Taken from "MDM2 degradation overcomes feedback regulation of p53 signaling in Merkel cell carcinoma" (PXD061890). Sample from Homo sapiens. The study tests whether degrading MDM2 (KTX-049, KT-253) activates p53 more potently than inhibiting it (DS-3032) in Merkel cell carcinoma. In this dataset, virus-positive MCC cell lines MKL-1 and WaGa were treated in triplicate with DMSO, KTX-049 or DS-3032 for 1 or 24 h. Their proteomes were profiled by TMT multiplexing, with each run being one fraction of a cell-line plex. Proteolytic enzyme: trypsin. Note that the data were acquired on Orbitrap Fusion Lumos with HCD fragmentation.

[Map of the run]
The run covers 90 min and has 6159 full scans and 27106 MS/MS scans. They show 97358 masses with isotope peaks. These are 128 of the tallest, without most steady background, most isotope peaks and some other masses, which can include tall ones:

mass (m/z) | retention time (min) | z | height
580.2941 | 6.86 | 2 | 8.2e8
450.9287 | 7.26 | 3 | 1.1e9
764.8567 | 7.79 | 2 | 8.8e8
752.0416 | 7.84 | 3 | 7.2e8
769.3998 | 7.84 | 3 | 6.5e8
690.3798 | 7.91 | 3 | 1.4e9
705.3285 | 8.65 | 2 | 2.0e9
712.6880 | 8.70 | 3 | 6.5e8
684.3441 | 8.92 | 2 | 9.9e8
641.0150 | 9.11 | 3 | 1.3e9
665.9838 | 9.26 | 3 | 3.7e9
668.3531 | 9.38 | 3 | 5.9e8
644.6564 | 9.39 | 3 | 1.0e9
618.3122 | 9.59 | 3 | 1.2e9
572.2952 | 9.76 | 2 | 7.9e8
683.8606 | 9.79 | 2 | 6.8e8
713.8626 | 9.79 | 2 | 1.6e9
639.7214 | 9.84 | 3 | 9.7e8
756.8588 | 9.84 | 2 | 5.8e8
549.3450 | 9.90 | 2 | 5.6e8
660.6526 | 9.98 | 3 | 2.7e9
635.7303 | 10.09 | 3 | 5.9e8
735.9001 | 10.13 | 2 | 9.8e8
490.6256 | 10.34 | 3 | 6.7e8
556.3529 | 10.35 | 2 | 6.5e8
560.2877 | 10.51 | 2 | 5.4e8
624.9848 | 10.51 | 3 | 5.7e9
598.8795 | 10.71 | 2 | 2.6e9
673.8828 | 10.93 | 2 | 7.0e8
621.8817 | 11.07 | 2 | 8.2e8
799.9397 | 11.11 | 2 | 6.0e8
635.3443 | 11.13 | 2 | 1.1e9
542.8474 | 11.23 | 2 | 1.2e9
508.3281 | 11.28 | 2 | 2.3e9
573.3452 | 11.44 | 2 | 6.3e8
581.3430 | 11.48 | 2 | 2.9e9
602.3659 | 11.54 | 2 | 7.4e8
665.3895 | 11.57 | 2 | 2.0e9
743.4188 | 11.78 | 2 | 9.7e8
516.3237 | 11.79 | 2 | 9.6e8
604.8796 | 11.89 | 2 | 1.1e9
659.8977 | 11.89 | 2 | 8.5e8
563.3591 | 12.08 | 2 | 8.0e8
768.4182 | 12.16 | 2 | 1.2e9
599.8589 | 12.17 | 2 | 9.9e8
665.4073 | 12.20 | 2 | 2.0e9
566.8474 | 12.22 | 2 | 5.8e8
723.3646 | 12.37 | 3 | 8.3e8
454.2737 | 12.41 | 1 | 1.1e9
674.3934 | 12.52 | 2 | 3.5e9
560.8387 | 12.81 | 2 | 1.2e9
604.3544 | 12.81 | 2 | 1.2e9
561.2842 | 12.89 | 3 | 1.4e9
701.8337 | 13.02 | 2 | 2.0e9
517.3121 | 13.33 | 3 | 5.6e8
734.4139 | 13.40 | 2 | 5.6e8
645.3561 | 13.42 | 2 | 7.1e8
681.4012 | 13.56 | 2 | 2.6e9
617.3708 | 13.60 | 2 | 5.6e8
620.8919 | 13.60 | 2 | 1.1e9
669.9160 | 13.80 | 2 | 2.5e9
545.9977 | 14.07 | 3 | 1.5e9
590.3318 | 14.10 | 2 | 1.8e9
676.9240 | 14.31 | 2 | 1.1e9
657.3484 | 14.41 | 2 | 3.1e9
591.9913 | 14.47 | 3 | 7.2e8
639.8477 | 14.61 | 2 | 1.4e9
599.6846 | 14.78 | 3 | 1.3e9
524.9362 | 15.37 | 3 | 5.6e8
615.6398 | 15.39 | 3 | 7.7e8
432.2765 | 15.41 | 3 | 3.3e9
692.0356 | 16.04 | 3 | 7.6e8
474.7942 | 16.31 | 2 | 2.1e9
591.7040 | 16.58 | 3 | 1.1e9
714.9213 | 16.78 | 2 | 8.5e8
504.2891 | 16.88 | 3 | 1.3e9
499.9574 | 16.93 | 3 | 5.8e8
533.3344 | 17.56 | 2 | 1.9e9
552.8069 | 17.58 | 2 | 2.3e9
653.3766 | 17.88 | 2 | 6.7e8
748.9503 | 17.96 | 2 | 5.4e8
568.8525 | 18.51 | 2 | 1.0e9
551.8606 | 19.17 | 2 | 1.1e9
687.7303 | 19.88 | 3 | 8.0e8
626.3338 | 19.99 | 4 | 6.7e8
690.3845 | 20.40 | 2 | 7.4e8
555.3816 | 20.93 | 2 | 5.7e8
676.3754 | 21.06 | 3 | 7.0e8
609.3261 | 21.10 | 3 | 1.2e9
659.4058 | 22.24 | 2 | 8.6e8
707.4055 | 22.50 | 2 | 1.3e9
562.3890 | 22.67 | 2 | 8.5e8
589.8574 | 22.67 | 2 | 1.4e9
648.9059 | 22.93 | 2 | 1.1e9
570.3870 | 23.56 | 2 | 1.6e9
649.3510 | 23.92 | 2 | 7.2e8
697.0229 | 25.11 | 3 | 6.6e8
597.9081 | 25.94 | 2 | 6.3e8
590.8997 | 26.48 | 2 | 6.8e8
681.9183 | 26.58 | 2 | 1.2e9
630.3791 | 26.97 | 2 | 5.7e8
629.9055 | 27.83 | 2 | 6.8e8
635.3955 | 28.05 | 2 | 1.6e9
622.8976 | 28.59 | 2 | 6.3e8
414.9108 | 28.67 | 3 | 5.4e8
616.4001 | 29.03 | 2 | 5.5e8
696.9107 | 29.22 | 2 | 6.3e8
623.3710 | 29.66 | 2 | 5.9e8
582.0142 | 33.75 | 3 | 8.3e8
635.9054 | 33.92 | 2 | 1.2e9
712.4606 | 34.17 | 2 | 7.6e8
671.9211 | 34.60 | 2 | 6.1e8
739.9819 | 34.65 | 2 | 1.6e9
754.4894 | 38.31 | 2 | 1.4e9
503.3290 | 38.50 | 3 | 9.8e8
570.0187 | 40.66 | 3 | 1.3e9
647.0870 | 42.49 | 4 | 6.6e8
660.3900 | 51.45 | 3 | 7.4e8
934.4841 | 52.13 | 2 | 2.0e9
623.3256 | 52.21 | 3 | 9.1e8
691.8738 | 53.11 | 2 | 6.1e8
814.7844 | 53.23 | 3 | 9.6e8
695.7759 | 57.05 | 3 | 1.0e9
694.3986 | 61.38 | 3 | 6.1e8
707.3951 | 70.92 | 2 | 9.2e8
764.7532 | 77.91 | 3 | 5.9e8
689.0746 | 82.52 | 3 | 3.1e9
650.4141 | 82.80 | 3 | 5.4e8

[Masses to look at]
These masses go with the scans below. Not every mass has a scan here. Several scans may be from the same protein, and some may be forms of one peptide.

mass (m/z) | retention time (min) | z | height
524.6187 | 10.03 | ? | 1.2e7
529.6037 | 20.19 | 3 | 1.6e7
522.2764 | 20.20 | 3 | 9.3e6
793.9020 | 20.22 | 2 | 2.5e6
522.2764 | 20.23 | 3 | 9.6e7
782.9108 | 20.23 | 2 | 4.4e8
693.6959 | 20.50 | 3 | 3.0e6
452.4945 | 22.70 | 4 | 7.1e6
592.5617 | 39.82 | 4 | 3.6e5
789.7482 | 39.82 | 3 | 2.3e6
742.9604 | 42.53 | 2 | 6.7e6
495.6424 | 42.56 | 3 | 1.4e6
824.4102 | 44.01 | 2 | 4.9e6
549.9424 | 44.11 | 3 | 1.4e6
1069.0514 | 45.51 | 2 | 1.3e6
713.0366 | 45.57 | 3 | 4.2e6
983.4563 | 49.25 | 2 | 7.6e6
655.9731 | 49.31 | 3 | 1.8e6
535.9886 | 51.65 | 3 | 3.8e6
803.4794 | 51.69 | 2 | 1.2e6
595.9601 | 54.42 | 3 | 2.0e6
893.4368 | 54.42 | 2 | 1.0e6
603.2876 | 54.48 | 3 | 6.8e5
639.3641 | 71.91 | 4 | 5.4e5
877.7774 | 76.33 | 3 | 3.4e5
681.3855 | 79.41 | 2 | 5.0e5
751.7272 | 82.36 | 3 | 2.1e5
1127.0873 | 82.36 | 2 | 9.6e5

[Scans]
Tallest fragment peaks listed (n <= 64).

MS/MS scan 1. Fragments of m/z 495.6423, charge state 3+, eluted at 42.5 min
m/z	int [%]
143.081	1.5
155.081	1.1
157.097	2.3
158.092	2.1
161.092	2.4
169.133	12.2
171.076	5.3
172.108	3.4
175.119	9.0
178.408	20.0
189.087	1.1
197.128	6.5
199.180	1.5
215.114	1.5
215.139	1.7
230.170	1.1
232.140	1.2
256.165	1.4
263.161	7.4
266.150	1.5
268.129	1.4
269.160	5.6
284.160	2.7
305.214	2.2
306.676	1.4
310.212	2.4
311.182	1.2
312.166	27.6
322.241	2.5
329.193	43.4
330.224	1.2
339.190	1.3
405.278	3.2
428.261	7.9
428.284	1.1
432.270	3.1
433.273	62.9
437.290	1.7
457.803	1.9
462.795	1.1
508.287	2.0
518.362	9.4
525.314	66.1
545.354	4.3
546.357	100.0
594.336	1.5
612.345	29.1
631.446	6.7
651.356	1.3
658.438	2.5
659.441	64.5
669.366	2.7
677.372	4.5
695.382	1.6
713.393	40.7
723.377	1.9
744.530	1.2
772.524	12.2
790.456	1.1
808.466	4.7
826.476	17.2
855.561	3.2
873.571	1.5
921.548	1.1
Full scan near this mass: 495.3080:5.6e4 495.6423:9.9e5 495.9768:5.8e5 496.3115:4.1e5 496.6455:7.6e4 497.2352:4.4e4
ID: [+304.2071]-QLLLTSPVPGR (confidence 99%)
Ions assigned: internal-PG (155.081) | y1-NH3 (158.092) | internal-TS-CO (161.092) | internal-PV-CO (169.133) | internal-TS-H2O (171.076) | y1 (175.119) | internal-TS (189.087) | internal-PV (197.128) | y2-NH3 (215.114) | internal-LT (215.139) | y2 (232.140) | y5 2+ (263.161) | internal-SPV-H2O (266.150) | internal-SPV (284.160) | intact tag (305.214) | y6 2+ (306.676) | y3-H2O (311.182) | y3-NH3 (312.166) | y3 (329.193) | a1 (405.278) | y4 (428.261) | b1 (433.273) | y5-NH3 (508.287) | a2 (518.362) | y5 (525.314) | b2 (546.357) | y6-H2O (594.336) | y6 (612.345) | a3 (631.446) | b3 (659.441) | y7-H2O (695.382) | y7 (713.393) | a4 (744.530) | b4 (772.524) | y8-H2O (808.466) | y8 (826.476) | b5-H2O (855.561) | b5 (873.571) | y9-H2O (921.548)

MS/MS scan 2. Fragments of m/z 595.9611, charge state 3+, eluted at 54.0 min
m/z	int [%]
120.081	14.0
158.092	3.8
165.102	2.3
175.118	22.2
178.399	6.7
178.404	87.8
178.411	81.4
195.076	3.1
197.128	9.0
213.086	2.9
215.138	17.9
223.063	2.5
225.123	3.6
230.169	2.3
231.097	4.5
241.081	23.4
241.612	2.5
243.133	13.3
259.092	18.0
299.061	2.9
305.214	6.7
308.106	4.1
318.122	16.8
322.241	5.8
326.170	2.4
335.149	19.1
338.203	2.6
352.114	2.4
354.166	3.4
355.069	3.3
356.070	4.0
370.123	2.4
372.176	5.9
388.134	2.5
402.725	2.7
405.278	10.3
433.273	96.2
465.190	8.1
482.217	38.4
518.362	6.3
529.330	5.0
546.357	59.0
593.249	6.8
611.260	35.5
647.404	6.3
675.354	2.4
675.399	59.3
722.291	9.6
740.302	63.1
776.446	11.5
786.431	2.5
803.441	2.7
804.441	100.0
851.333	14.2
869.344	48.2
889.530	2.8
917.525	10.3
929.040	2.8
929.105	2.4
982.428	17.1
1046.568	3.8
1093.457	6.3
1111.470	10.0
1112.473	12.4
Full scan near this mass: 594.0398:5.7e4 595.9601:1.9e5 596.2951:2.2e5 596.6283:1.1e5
ID: [+304.2071]-QLEELEEEFC[+57.0215]R (confidence 99%)
Ions assigned: imm. F (120.081) | y1-NH3 (158.092) | y1 (175.118) | internal-LE-CO (215.138) | internal-LE-H2O (225.123) | internal-EE-CO (231.097) | internal-EE-H2O (241.081) | y3 2+ (241.612) | internal-LE (243.133) | internal-EE (259.092) | intact tag (305.214) | internal-FC[+57.0215] (308.106) | y2-NH3 (318.122) | y2 (335.149) | internal-LEE-H2O (354.166) | internal-EEE-H2O (370.123) | internal-LEE (372.176) | internal-EEE (388.134) | a1 (405.278) | b1 (433.273) | y3-NH3 (465.190) | y3 (482.217) | a2 (518.362) | b2-NH3 (529.330) | b2 (546.357) | y4-H2O (593.249) | y4 (611.260) | a3 (647.404) | b3 (675.399) | y5-H2O (722.291) | y5 (740.302) | a4 (776.446) | b4-H2O (786.431) | b4 (804.441) | y6-H2O (851.333) | y6 (869.344) | a5 (889.530) | b5 (917.525) | y7 (982.428) | b6 (1046.568) | y8-H2O (1093.457) | y8 (1111.470) | y8 13C (1112.473)

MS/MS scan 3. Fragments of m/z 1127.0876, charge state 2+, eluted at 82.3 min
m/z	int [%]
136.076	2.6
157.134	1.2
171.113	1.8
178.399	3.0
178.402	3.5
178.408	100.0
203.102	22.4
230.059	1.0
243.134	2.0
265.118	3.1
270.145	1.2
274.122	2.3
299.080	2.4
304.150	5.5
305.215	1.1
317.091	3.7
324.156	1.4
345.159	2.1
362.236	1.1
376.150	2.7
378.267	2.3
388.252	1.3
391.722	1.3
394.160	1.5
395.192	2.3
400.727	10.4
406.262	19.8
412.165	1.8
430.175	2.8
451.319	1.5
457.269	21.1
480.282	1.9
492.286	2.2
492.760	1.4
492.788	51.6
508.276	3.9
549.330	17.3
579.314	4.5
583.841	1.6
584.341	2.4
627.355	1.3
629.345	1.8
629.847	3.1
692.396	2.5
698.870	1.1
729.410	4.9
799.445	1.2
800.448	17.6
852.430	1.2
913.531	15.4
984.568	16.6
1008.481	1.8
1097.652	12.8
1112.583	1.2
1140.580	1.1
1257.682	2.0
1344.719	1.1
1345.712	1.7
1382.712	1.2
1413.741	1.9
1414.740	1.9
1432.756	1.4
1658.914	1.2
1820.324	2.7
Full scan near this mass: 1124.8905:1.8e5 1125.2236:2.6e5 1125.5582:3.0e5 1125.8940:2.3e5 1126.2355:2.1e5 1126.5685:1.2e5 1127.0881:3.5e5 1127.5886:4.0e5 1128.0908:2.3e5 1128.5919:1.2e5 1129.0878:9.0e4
ID: [+304.2071]-TPPEAIALC[+57.0215]SSLLEYTPS (confidence 99%)
Ions assigned: imm. Y (136.076) | y2 (203.102) | y3 (304.150) | intact tag (305.215) | internal-PPE (324.156) | internal-ALC[+57.0215] (345.159) | internal-EYT-H2O (376.150) | a1 (378.267) | internal-EYT (394.160) | internal-PPEA (395.192) | b1 (406.262) | internal-PPEAI (508.276) | internal-PPEAIA (579.314) | b4 (729.410) | b5 (800.448) | b6 (913.531) | b7 (984.568) | b8 (1097.652) | b9 (1257.682) | b10 (1344.719) | b10 13C (1345.712) | b11-H2O (1413.741) | b11-H2O 13C (1414.740)

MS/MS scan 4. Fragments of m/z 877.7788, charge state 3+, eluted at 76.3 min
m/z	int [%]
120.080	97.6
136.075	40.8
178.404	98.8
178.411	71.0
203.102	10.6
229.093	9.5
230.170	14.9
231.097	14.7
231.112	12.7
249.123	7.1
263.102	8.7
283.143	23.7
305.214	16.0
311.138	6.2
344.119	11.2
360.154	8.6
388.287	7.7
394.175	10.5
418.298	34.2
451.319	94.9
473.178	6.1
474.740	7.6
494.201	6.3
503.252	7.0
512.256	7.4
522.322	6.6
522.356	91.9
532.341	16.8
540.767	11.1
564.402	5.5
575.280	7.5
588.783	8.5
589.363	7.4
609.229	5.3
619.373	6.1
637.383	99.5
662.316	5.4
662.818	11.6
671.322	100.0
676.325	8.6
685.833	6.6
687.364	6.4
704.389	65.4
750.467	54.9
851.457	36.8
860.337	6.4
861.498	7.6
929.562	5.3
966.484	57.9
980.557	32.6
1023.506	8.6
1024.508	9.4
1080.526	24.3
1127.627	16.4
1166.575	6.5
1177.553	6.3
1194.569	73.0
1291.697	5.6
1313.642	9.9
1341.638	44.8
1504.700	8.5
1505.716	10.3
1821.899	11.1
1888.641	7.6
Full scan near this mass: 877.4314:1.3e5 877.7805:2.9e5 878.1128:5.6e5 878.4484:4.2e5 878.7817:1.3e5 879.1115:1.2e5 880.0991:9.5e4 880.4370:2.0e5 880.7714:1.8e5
ID: not identified

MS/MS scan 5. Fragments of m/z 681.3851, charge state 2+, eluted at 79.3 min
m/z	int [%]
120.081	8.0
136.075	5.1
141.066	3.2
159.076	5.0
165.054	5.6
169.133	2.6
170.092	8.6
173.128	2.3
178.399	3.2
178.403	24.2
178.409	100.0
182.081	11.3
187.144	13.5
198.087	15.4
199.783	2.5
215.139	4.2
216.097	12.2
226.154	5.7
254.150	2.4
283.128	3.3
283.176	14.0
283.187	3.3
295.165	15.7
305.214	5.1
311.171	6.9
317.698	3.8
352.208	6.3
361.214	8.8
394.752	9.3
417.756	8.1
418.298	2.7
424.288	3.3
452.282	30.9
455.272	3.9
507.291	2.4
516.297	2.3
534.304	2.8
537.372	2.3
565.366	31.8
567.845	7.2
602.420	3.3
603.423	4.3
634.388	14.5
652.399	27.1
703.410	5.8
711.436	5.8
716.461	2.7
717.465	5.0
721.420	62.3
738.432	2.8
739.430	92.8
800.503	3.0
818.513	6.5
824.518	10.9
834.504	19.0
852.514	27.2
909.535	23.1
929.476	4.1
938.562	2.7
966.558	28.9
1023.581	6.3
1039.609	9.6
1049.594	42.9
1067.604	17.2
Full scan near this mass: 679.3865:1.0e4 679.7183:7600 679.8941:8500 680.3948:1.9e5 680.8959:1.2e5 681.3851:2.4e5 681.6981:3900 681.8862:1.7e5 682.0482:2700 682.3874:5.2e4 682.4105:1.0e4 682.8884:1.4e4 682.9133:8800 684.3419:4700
ID: [+304.2071]-FLSSIGGTLY (confidence 99%)
Ions assigned: imm. F (120.081) | imm. Y (136.075) | internal-GT-H2O (141.066) | internal-GT (159.076) | y1 (182.081) | internal-TL-CO (187.144) | internal-GGT-H2O (198.087) | internal-TL (215.139) | internal-GGT (216.097) | y2 (295.165) | intact tag (305.214) | a1 (424.288) | b1 (452.282) | a2 (537.372) | b2 (565.366) | b3-H2O (634.388) | b3 (652.399) | a4 (711.436) | b4-H2O (721.420) | b4 (739.430) | a5 (824.518) | b5-H2O (834.504) | b5 (852.514) | b6 (909.535) | a7 (938.562) | b7 (966.558) | a8 (1039.609) | b8-H2O (1049.594) | b8 (1067.604)

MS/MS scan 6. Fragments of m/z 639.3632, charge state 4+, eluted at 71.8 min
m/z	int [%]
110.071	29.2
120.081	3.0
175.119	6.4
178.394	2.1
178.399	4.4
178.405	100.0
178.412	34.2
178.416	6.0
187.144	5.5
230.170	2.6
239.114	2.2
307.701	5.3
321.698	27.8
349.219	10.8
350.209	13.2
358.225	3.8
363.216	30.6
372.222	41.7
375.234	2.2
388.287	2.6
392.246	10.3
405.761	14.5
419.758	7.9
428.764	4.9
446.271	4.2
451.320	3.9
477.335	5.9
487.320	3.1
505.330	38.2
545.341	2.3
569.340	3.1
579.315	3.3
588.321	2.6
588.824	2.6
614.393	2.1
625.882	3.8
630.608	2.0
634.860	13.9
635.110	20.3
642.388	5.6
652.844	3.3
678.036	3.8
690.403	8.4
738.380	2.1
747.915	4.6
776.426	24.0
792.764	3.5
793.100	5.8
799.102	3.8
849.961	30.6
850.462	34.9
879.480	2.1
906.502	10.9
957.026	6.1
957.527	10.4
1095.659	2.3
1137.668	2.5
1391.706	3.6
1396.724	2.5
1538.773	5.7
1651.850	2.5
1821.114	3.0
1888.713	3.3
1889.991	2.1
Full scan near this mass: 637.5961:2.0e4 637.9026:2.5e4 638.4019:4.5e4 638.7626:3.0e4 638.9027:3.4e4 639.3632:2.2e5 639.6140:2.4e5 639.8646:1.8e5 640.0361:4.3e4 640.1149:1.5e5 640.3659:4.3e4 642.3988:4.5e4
ID: [+304.2071]-SLHTLFGDELC[+57.0215]K[+304.2071]VASLR (confidence 99%)
Ions assigned: imm. H (110.071) | imm. F (120.081) | y1 (175.119) | internal-HT (239.114) | b3 2+ (321.698) | b4-H2O 2+ (363.216) | b4 2+ (372.222) | y3 (375.234) | b1 (392.246) | b5-H2O 2+ (419.758) | b5 2+ (428.764) | y4 (446.271) | a2 (477.335) | b2-H2O (487.320) | b2 (505.330) | y5 (545.341) | y7 2+ (569.340) | b8-H2O 2+ (579.315) | b8 2+ (588.321) | b8 2+ 13C (588.824) | a3 (614.393) | y8 2+ (625.882) | parent-H2O 4+ (634.860) | parent-NH3 4+ (635.110) | b3 (642.388) | b9 2+ (652.844) | y9 2+ (690.403) | y10 2+ (747.915) | y11 2+ (776.426) | y12 2+ (849.961) | y12 2+ 13C (850.462) | y13 2+ (906.502) | y14 2+ (957.026) | y14 2+ 13C (957.527) | y7 (1137.668)

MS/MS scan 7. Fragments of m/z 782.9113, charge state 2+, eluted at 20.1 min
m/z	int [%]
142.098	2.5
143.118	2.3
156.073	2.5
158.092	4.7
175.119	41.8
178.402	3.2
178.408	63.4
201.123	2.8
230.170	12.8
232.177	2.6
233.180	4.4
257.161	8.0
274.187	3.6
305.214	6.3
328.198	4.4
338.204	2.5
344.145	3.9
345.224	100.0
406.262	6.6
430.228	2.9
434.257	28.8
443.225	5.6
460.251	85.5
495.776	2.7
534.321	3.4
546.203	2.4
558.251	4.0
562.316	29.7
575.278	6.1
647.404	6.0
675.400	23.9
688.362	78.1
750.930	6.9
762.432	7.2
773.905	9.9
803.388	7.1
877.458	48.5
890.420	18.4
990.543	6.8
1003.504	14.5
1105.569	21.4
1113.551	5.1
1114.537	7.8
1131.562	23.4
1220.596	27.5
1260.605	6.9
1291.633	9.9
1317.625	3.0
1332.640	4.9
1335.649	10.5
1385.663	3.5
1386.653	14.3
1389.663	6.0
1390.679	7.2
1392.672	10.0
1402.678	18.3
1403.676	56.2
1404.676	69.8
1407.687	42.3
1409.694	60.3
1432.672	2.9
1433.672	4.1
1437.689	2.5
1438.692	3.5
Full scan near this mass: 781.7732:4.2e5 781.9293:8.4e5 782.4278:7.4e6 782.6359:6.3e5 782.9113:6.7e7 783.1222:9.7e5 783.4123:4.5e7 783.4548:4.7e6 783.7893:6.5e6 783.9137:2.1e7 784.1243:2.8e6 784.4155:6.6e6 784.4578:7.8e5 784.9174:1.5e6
ID: [+304.2071]-EQISDIDDAVR (confidence 99%)
Ions assigned: y1-NH3 (158.092) | y1 (175.119) | internal-IS (201.123) | y2-NH3 (257.161) | y2 (274.187) | intact tag (305.214) | y3-NH3 (328.198) | internal-DID (344.145) | y3 (345.224) | a1 (406.262) | b1 (434.257) | y4-NH3 (443.225) | y4 (460.251) | a2 (534.321) | y5-NH3 (558.251) | b2 (562.316) | y5 (575.278) | a3 (647.404) | b3 (675.400) | y6 (688.362) | b4 (762.432) | parent-H2O 2+ (773.905) | y7 (803.388) | b5 (877.458) | y8 (890.420) | b6 (990.543) | y9 (1003.504) | b7 (1105.569) | y10-H2O (1113.551) | y10-NH3 (1114.537) | y10 (1131.562) | b8 (1220.596) | b9 (1291.633)

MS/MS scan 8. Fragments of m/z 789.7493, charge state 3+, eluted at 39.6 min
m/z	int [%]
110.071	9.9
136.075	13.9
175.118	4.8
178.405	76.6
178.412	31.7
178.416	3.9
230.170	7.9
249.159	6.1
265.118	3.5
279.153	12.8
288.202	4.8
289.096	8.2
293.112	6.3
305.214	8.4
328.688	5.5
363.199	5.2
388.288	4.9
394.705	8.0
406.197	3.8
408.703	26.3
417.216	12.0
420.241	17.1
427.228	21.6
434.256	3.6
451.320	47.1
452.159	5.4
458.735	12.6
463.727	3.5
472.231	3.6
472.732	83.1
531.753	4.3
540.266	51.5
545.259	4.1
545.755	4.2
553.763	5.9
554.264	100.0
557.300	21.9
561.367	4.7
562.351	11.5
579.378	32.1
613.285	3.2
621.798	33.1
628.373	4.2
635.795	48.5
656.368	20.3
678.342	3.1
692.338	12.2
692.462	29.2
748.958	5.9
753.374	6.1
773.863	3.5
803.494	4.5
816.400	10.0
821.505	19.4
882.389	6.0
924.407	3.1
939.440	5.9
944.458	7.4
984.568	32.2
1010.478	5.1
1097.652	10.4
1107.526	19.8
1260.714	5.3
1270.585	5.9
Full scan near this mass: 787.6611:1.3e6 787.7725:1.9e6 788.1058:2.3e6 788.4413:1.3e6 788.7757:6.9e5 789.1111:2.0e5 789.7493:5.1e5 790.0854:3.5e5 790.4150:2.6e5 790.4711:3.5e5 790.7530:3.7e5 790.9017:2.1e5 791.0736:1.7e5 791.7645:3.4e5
ID: [+304.2071]-N[+0.9840]HVC[+57.0215]QYYIYELQK[+304.2071] (confidence 99%)
Ions assigned: imm. H (110.071) | imm. Y (136.075) | internal-YE-CO (265.118) | b2 2+ (279.153) | internal-C[+57.0215]Q (289.096) | internal-YE (293.112) | intact tag (305.214) | b3 2+ (328.688) | internal-IYE (406.197) | b4 2+ (408.703) | b1 (420.241) | y1 (451.320) | internal-C[+57.0215]QY (452.159) | b5-H2O 2+ (463.727) | b5 2+ (472.732) | b6-H2O 2+ (545.259) | b6-NH3 2+ (545.755) | b6 2+ (554.264) | b2 (557.300) | y2-H2O (561.367) | y2-NH3 (562.351) | y2 (579.378) | a3 (628.373) | b7 2+ (635.795) | b3 (656.368) | b8 2+ (692.338) | y3 (692.462) | b9 2+ (773.863) | y4-H2O (803.494) | b4 (816.400) | y4 (821.505) | b5 (944.458) | y5 (984.568) | y6 (1097.652) | b6 (1107.526) | y7 (1260.714) | b7 (1270.585)

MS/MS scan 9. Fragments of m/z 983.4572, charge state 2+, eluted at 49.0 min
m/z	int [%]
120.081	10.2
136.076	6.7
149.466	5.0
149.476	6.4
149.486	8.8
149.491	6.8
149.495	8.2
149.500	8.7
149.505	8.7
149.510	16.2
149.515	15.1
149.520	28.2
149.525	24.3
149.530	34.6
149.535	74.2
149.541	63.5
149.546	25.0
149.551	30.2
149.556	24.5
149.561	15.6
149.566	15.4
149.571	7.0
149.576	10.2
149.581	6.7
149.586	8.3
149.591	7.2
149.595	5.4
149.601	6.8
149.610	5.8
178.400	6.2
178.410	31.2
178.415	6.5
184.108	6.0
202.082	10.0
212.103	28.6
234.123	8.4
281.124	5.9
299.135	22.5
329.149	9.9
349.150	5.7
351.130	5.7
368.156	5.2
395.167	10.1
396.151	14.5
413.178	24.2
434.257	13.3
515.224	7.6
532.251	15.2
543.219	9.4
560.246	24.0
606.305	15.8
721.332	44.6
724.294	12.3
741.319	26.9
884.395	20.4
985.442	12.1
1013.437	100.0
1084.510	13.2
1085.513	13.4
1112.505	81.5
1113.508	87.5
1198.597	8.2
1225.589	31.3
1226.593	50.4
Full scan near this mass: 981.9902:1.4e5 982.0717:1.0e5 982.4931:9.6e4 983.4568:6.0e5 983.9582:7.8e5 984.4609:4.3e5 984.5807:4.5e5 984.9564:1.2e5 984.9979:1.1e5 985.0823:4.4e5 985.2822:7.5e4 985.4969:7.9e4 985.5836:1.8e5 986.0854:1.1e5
ID: [+304.2071]-EGDDYEVIPNSNFY (confidence 99%)
Ions assigned: imm. F (120.081) | imm. Y (136.076) | internal-PNS-H2O (281.124) | internal-PNS (299.135) | y2 (329.149) | internal-SNF (349.150) | internal-PNSN (413.178) | b1 (434.257) | internal-PNSNF (560.246) | b3 (606.305) | b4 (721.332) | y6-NH3 (724.294) | y6 (741.319) | b5 (884.395) | a6 (985.442) | b6 (1013.437) | a7 (1084.510) | a7 13C (1085.513) | b7 (1112.505) | b7 13C (1113.508) | b8 (1225.589)

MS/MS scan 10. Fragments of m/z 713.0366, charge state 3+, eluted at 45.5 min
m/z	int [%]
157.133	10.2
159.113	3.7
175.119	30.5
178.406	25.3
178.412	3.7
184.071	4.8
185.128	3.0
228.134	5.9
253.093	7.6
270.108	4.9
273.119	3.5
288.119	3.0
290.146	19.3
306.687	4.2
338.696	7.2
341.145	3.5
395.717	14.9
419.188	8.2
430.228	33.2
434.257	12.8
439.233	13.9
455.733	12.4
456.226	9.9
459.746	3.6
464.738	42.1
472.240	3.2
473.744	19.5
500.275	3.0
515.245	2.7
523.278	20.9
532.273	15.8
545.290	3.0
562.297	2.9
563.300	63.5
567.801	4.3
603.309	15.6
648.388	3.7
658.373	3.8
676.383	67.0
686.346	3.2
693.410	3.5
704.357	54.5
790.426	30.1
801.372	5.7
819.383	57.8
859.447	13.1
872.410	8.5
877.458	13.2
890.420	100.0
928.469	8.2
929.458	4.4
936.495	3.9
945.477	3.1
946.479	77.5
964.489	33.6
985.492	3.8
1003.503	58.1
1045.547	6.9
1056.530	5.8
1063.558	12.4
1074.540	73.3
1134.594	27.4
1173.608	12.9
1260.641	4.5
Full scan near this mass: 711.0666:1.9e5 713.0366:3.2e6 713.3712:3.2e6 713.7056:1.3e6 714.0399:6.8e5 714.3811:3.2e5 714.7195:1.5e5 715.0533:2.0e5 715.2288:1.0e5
ID: [+304.2071]-EELNSSVAIADTALEDR (confidence 99%)
Ions assigned: internal-AI-CO (157.133) | y1 (175.119) | internal-AI (185.128) | internal-LN (228.134) | internal-ADT-H2O (270.108) | y2-NH3 (273.119) | internal-ADT (288.119) | y2 (290.146) | y3 (419.188) | b1 (434.257) | y4-NH3 (515.245) | y4 (532.273) | b2-H2O (545.290) | b2 (563.300) | y5 (603.309) | a3 (648.388) | b3-H2O (658.373) | b3 (676.383) | y6-H2O (686.346) | y6 (704.357) | b4 (790.426) | y7-H2O (801.372) | y7 (819.383) | b5-H2O (859.447) | y8-H2O (872.410) | b5 (877.458) | y8 (890.420) | a6 (936.495) | b6-H2O (946.479) | b6 (964.489) | y9-H2O (985.492) | y9 (1003.503) | b7-H2O (1045.547) | y10-H2O (1056.530) | b7 (1063.558) | y10 (1074.540) | b8 (1134.594) | y11 (1173.608) | y12 (1260.641)

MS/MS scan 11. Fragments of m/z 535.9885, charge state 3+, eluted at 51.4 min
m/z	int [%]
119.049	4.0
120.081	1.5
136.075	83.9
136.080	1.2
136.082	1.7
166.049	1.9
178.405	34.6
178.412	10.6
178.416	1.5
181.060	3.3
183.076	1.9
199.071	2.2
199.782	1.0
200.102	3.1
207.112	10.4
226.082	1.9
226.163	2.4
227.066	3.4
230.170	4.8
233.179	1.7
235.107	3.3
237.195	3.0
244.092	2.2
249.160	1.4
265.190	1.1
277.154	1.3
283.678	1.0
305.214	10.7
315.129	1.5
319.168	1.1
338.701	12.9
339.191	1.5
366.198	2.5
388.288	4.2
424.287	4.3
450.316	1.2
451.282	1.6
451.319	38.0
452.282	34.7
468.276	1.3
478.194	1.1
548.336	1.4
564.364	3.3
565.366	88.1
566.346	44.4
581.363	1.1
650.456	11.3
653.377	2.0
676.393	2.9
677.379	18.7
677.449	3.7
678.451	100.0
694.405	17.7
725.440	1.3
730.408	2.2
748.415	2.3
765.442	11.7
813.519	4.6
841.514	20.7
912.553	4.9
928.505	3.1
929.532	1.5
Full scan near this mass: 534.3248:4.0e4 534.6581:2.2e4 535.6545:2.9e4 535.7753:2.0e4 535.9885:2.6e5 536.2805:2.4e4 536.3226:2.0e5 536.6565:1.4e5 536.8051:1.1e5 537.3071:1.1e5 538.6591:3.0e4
ID: [+304.2071]-FLIYAQDK[+304.2071] (confidence 99%)
Ions assigned: imm. F (120.081) | imm. Y (136.075) | internal-AQ (200.102) | internal-YA-CO (207.112) | y1 2+ (226.163) | internal-YA (235.107) | internal-QD (244.092) | internal-IY-CO (249.160) | internal-IY (277.154) | y2 2+ (283.678) | intact tag (305.214) | internal-AQD (315.129) | y3-H2O 2+ (338.701) | y3-NH3 2+ (339.191) | a1 (424.287) | y1 (451.319) | b1 (452.282) | internal-YAQD (478.194) | y2-H2O (548.336) | b2 (565.366) | y2 (566.346) | a3 (650.456) | y3-H2O (676.393) | y3-NH3 (677.379) | b3 (678.451) | y3 (694.405) | y4-NH3 (748.415) | y4 (765.442) | a4 (813.519) | b4 (841.514) | b5 (912.553) | y5 (928.505)

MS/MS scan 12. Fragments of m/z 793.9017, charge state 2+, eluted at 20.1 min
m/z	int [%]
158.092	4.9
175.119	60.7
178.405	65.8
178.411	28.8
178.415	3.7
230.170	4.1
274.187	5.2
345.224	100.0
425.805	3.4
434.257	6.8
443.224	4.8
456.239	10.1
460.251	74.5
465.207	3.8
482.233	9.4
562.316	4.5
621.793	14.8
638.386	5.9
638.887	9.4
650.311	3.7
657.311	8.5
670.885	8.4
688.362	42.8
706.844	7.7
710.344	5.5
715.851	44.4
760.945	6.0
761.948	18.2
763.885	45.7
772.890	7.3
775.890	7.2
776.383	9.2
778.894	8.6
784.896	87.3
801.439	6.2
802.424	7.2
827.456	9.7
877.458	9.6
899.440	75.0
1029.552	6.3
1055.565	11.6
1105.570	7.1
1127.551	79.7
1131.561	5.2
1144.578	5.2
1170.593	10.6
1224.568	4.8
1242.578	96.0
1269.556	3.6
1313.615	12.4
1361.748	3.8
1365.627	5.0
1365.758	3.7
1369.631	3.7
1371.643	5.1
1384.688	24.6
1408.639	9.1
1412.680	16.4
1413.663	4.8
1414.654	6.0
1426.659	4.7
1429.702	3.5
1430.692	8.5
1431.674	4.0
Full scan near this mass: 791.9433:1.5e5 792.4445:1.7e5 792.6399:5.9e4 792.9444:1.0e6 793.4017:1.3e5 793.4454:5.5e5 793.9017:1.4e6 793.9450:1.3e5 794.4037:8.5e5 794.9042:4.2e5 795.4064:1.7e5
Relative to scan 7, this peptide measures about 21.98 Da heavier. The peaks in common include that scan's y1, y2, y3, y4, y6 and y10. Shifted by that mass: that scan's b1 to 456.239, b5 to 899.440, b7 to 1127.551, b8 to 1242.578, b9 to 1313.615.
ID: [+304.2071]-EQISDIDDAVR with a sodium ion in place of a proton (+21.982 Da) (unlocalised) (confidence 90%)
Ions assigned: y1-NH3 (158.092) | y1 (175.119) | y2 (274.187) | y3 (345.224) | y4-NH3 (443.224) | b1 (456.239) | y4 (460.251) | y6 (688.362) | parent-H2O 2+ (784.896) | b5 (899.440) | b7 (1127.551) | y10 (1131.561) | b8-H2O (1224.568) | b8 (1242.578) | b9 (1313.615) | a10 (1384.688) | b10 (1412.680)

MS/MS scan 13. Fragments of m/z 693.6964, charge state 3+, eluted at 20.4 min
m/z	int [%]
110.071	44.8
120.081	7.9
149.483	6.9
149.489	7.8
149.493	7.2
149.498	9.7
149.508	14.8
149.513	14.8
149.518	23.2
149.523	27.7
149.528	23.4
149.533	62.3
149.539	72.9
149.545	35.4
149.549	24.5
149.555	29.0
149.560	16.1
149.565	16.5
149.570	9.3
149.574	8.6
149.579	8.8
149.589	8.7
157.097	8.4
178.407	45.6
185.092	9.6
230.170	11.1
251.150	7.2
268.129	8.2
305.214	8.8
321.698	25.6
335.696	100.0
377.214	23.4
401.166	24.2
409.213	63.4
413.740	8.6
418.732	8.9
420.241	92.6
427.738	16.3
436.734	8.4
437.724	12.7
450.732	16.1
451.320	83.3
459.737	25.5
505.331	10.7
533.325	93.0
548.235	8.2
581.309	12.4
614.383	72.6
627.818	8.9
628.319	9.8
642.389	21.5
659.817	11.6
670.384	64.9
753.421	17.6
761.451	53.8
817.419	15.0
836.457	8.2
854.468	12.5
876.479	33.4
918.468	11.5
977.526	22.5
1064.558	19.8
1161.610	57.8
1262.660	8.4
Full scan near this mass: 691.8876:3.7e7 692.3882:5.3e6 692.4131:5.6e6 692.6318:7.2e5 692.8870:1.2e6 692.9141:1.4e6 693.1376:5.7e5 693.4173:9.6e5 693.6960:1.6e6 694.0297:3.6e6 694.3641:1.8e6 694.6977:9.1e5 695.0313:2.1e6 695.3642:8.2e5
ID: [+304.2071]-DIHM[+15.9949]TPSTDFYK[+304.2071] (confidence 99%)
Ions assigned: imm. H (110.071) | imm. F (120.081) | internal-PS-CO (157.097) | internal-PS (185.092) | internal-IH (251.150) | intact tag (305.214) | b3 2+ (335.696) | internal-PSTD (401.166) | b4 2+ (409.213) | b1 (420.241) | b5-H2O 2+ (450.732) | y1 (451.320) | b5 2+ (459.737) | a2 (505.331) | b2 (533.325) | internal-PSTDF (548.235) | y7 2+ (581.309) | y2 (614.383) | a3 (642.389) | b9 2+ (659.817) | b3 (670.384) | b4-CH4SO (753.421) | y3 (761.451) | b4 (817.419) | b5-CH4SO (854.468) | y4 (876.479) | b5 (918.468) | y5 (977.526) | y6 (1064.558) | y7 (1161.610) | y8 (1262.660)

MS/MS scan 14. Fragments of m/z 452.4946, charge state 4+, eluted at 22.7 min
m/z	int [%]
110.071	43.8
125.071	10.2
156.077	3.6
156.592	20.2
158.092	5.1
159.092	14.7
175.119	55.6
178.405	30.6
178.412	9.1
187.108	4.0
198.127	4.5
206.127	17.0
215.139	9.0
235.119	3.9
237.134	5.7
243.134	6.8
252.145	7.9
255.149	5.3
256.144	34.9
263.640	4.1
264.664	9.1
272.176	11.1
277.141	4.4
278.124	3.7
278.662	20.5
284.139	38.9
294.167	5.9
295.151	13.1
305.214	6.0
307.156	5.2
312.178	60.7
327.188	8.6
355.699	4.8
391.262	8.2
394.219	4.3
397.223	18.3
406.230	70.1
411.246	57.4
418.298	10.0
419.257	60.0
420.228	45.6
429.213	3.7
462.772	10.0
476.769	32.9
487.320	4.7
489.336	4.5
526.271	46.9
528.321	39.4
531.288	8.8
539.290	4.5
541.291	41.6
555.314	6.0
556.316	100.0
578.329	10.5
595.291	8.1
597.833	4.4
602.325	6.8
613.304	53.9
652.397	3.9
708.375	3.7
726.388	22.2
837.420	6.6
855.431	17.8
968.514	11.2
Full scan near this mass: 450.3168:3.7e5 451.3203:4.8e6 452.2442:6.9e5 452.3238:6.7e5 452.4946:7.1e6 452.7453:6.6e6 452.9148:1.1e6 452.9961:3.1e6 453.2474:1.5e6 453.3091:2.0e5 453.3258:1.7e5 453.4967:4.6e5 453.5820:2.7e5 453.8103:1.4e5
ID: [+304.2071]-NHPWLELSDVHR (confidence 99%)
Ions assigned: imm. H (110.071) | y2 2+ (156.592) | y1-NH3 (158.092) | imm. W (159.092) | y1 (175.119) | y3 2+ (206.127) | internal-LE-CO (215.139) | internal-HP (235.119) | internal-VH (237.134) | internal-LE (243.134) | internal-PW-CO (256.144) | y4 2+ (263.640) | b2 2+ (278.662) | internal-PW (284.139) | y2-H2O (294.167) | y2-NH3 (295.151) | intact tag (305.214) | y5 2+ (307.156) | y2 (312.178) | b3 2+ (327.188) | a1 (391.262) | y3-NH3 (394.219) | internal-PWL (397.223) | y3 (411.246) | b1 (419.257) | b4 2+ (420.228) | internal-WLE (429.213) | b5 2+ (476.769) | y4 (526.271) | a2 (528.321) | b2-NH3 (539.290) | b6 2+ (541.291) | b2 (556.316) | y5-H2O (595.291) | b7 2+ (597.833) | y5 (613.304) | y6-H2O (708.375) | y6 (726.388) | y7-H2O (837.420) | y7 (855.431) | y8 (968.514)

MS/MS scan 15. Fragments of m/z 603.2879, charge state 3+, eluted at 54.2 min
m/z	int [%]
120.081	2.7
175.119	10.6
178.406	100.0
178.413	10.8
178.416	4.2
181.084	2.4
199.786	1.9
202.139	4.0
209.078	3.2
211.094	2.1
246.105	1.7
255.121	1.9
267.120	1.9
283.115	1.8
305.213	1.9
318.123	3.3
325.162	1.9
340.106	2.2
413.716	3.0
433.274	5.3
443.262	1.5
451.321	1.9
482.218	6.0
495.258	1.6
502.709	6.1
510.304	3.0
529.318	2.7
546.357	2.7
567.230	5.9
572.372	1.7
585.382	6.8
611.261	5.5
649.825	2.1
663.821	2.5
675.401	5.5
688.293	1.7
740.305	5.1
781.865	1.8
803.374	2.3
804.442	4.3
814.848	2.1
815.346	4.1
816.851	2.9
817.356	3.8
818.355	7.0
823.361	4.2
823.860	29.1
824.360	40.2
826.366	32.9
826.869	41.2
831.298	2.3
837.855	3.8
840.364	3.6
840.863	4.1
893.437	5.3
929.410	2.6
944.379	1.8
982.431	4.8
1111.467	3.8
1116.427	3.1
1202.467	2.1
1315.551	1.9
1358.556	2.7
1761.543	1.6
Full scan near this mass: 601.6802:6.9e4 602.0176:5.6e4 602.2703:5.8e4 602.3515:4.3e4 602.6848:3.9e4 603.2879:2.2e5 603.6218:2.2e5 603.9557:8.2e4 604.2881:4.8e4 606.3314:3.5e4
Against scan 2, this peptide measures about 21.98 Da heavier. Recurring here: scan 2's b1, b2, b3, b4, y1, y3, y4 and y5.
ID: [+304.2071]-QLEELEEEFC[+57.0215]R with a sodium ion in place of a proton (+21.982 Da) (unlocalised) (confidence 90%)
Ions assigned: imm. F (120.081) | y1 (175.119) | intact tag (305.213) | y2-NH3 (318.123) | b1 (433.274) | y3 (482.218) | y7 2+ (502.709) | b2 (546.357) | y8 2+ (567.230) | y4 (611.261) | b3 (675.401) | y10 2+ (688.293) | y5 (740.305) | b4 (804.442) | y8-NH3 (1116.427) | y10-NH3 (1358.556)

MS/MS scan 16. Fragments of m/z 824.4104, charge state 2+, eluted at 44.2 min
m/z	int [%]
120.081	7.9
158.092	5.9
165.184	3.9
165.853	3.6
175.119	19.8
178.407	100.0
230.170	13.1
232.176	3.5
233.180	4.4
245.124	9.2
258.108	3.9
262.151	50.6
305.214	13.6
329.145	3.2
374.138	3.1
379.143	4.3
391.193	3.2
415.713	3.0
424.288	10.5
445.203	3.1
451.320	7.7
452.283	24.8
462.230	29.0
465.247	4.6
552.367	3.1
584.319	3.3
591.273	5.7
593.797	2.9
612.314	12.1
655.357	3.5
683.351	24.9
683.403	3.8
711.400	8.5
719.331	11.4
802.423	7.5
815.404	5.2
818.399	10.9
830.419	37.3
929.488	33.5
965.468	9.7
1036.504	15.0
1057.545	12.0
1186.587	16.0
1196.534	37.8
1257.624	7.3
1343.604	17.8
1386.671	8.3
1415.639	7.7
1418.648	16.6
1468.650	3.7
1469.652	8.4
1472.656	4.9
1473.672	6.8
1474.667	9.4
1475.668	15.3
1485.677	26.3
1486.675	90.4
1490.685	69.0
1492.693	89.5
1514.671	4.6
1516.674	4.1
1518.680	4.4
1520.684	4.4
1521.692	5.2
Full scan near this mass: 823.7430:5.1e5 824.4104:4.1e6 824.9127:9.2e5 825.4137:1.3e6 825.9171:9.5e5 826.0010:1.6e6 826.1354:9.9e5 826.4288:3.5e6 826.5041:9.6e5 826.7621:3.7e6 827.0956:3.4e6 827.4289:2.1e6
ID: [+304.2071]-FC[+57.0215]AFVQEAESR (confidence 99%)
Ions assigned: imm. F (120.081) | y1-NH3 (158.092) | y1 (175.119) | y2-NH3 (245.124) | internal-QE (258.108) | y2 (262.151) | intact tag (305.214) | internal-QEA (329.145) | internal-C[+57.0215]AF (379.143) | y3 (391.193) | a1 (424.288) | y4-NH3 (445.203) | b1 (452.283) | y4 (462.230) | a2 (584.319) | y5 (591.273) | b2 (612.314) | a3 (655.357) | b3 (683.351) | y6 (719.331) | a4 (802.423) | parent-H2O 2+ (815.404) | y7 (818.399) | b4 (830.419) | b5 (929.488) | y8 (965.468) | y9 (1036.504) | b6 (1057.545) | b7 (1186.587) | y10 (1196.534) | b8 (1257.624) | b9 (1386.671)

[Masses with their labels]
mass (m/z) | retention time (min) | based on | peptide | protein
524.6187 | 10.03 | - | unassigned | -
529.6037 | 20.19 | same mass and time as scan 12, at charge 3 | [+304.2071]-EQISDIDDAVR plus a sodium ion in place of a proton (+21.982 Da), site not determined | SUB1
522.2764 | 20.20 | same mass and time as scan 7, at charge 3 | [+304.2071]-EQISDIDDAVR | SUB1
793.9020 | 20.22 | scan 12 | [+304.2071]-EQISDIDDAVR and a sodium ion in place of a proton (+21.982 Da), position not fixed by the fragments | SUB1
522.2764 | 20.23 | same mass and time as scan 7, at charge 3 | [+304.2071]-EQISDIDDAVR | SUB1
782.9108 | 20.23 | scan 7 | [+304.2071]-EQISDIDDAVR | SUB1
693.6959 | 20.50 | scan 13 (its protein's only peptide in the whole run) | [+304.2071]-DIHM[+15.9949]TPSTDFYK[+304.2071] | SEC24A (rests on one peptide)
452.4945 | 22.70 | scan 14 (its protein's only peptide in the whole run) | [+304.2071]-NHPWLELSDVHR | POLDIP2 (rests on one peptide)
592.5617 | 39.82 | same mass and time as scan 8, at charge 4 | [+304.2071]-N[+0.9840]HVC[+57.0215]QYYIYELQK[+304.2071] | SMC4
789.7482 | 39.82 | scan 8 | [+304.2071]-N[+0.9840]HVC[+57.0215]QYYIYELQK[+304.2071] | SMC4
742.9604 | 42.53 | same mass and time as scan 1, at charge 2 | [+304.2071]-QLLLTSPVPGR | SRBD1
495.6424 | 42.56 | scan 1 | [+304.2071]-QLLLTSPVPGR | SRBD1
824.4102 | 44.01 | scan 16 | [+304.2071]-FC[+57.0215]AFVQEAESR | ARHGEF1
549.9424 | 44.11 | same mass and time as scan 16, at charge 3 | [+304.2071]-FC[+57.0215]AFVQEAESR | ARHGEF1
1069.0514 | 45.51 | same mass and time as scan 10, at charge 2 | [+304.2071]-EELNSSVAIADTALEDR | SRBD1
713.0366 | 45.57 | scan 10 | [+304.2071]-EELNSSVAIADTALEDR | SRBD1
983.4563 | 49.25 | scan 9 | [+304.2071]-EGDDYEVIPNSNFY | SMC4
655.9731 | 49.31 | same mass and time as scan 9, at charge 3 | [+304.2071]-EGDDYEVIPNSNFY | SMC4
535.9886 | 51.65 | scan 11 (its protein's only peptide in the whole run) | [+304.2071]-FLIYAQDK[+304.2071] | CDH2 (rests on one peptide)
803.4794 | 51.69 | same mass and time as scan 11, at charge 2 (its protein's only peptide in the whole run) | [+304.2071]-FLIYAQDK[+304.2071] | CDH2 (rests on one peptide)
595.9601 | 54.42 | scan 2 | [+304.2071]-QLEELEEEFC[+57.0215]R | ARHGEF1
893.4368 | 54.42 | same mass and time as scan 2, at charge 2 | [+304.2071]-QLEELEEEFC[+57.0215]R | ARHGEF1
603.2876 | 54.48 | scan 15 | [+304.2071]-QLEELEEEFC[+57.0215]R, carrying a sodium ion in place of a proton (+21.982 Da) at an undetermined site | ARHGEF1
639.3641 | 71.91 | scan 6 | [+304.2071]-SLHTLFGDELC[+57.0215]K[+304.2071]VASLR | ALB of Bos taurus, a contaminant
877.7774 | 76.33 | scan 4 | unassigned | -
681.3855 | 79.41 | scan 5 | [+304.2071]-FLSSIGGTLY | SRBD1
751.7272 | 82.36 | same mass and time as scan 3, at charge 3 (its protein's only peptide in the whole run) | [+304.2071]-TPPEAIALC[+57.0215]SSLLEYTPS | GSK3A (rests on one peptide)
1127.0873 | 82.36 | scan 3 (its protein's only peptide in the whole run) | [+304.2071]-TPPEAIALC[+57.0215]SSLLEYTPS | GSK3A (rests on one peptide)

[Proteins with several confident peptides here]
- Scans 1, 5 and 10: 3 peptides of S1 RNA-binding domain-containing protein 1 (SRBD1, Q8N5C6). These scans cover residues 85-101, 527-537 and 839-848 of its 995 residues.
- Scans 2, 15 and 16: 2 peptides of Rho guanine nucleotide exchange factor 1 (ARHGEF1, Q92888). These scans cover residues 536-546 and 883-893 of its 912 residues.
- Scans 8 and 9: 2 peptides of Structural maintenance of chromosomes protein 4 (SMC4, Q9NTJ3). These scans cover residues 171-184 and 320-332 of its 1288 residues.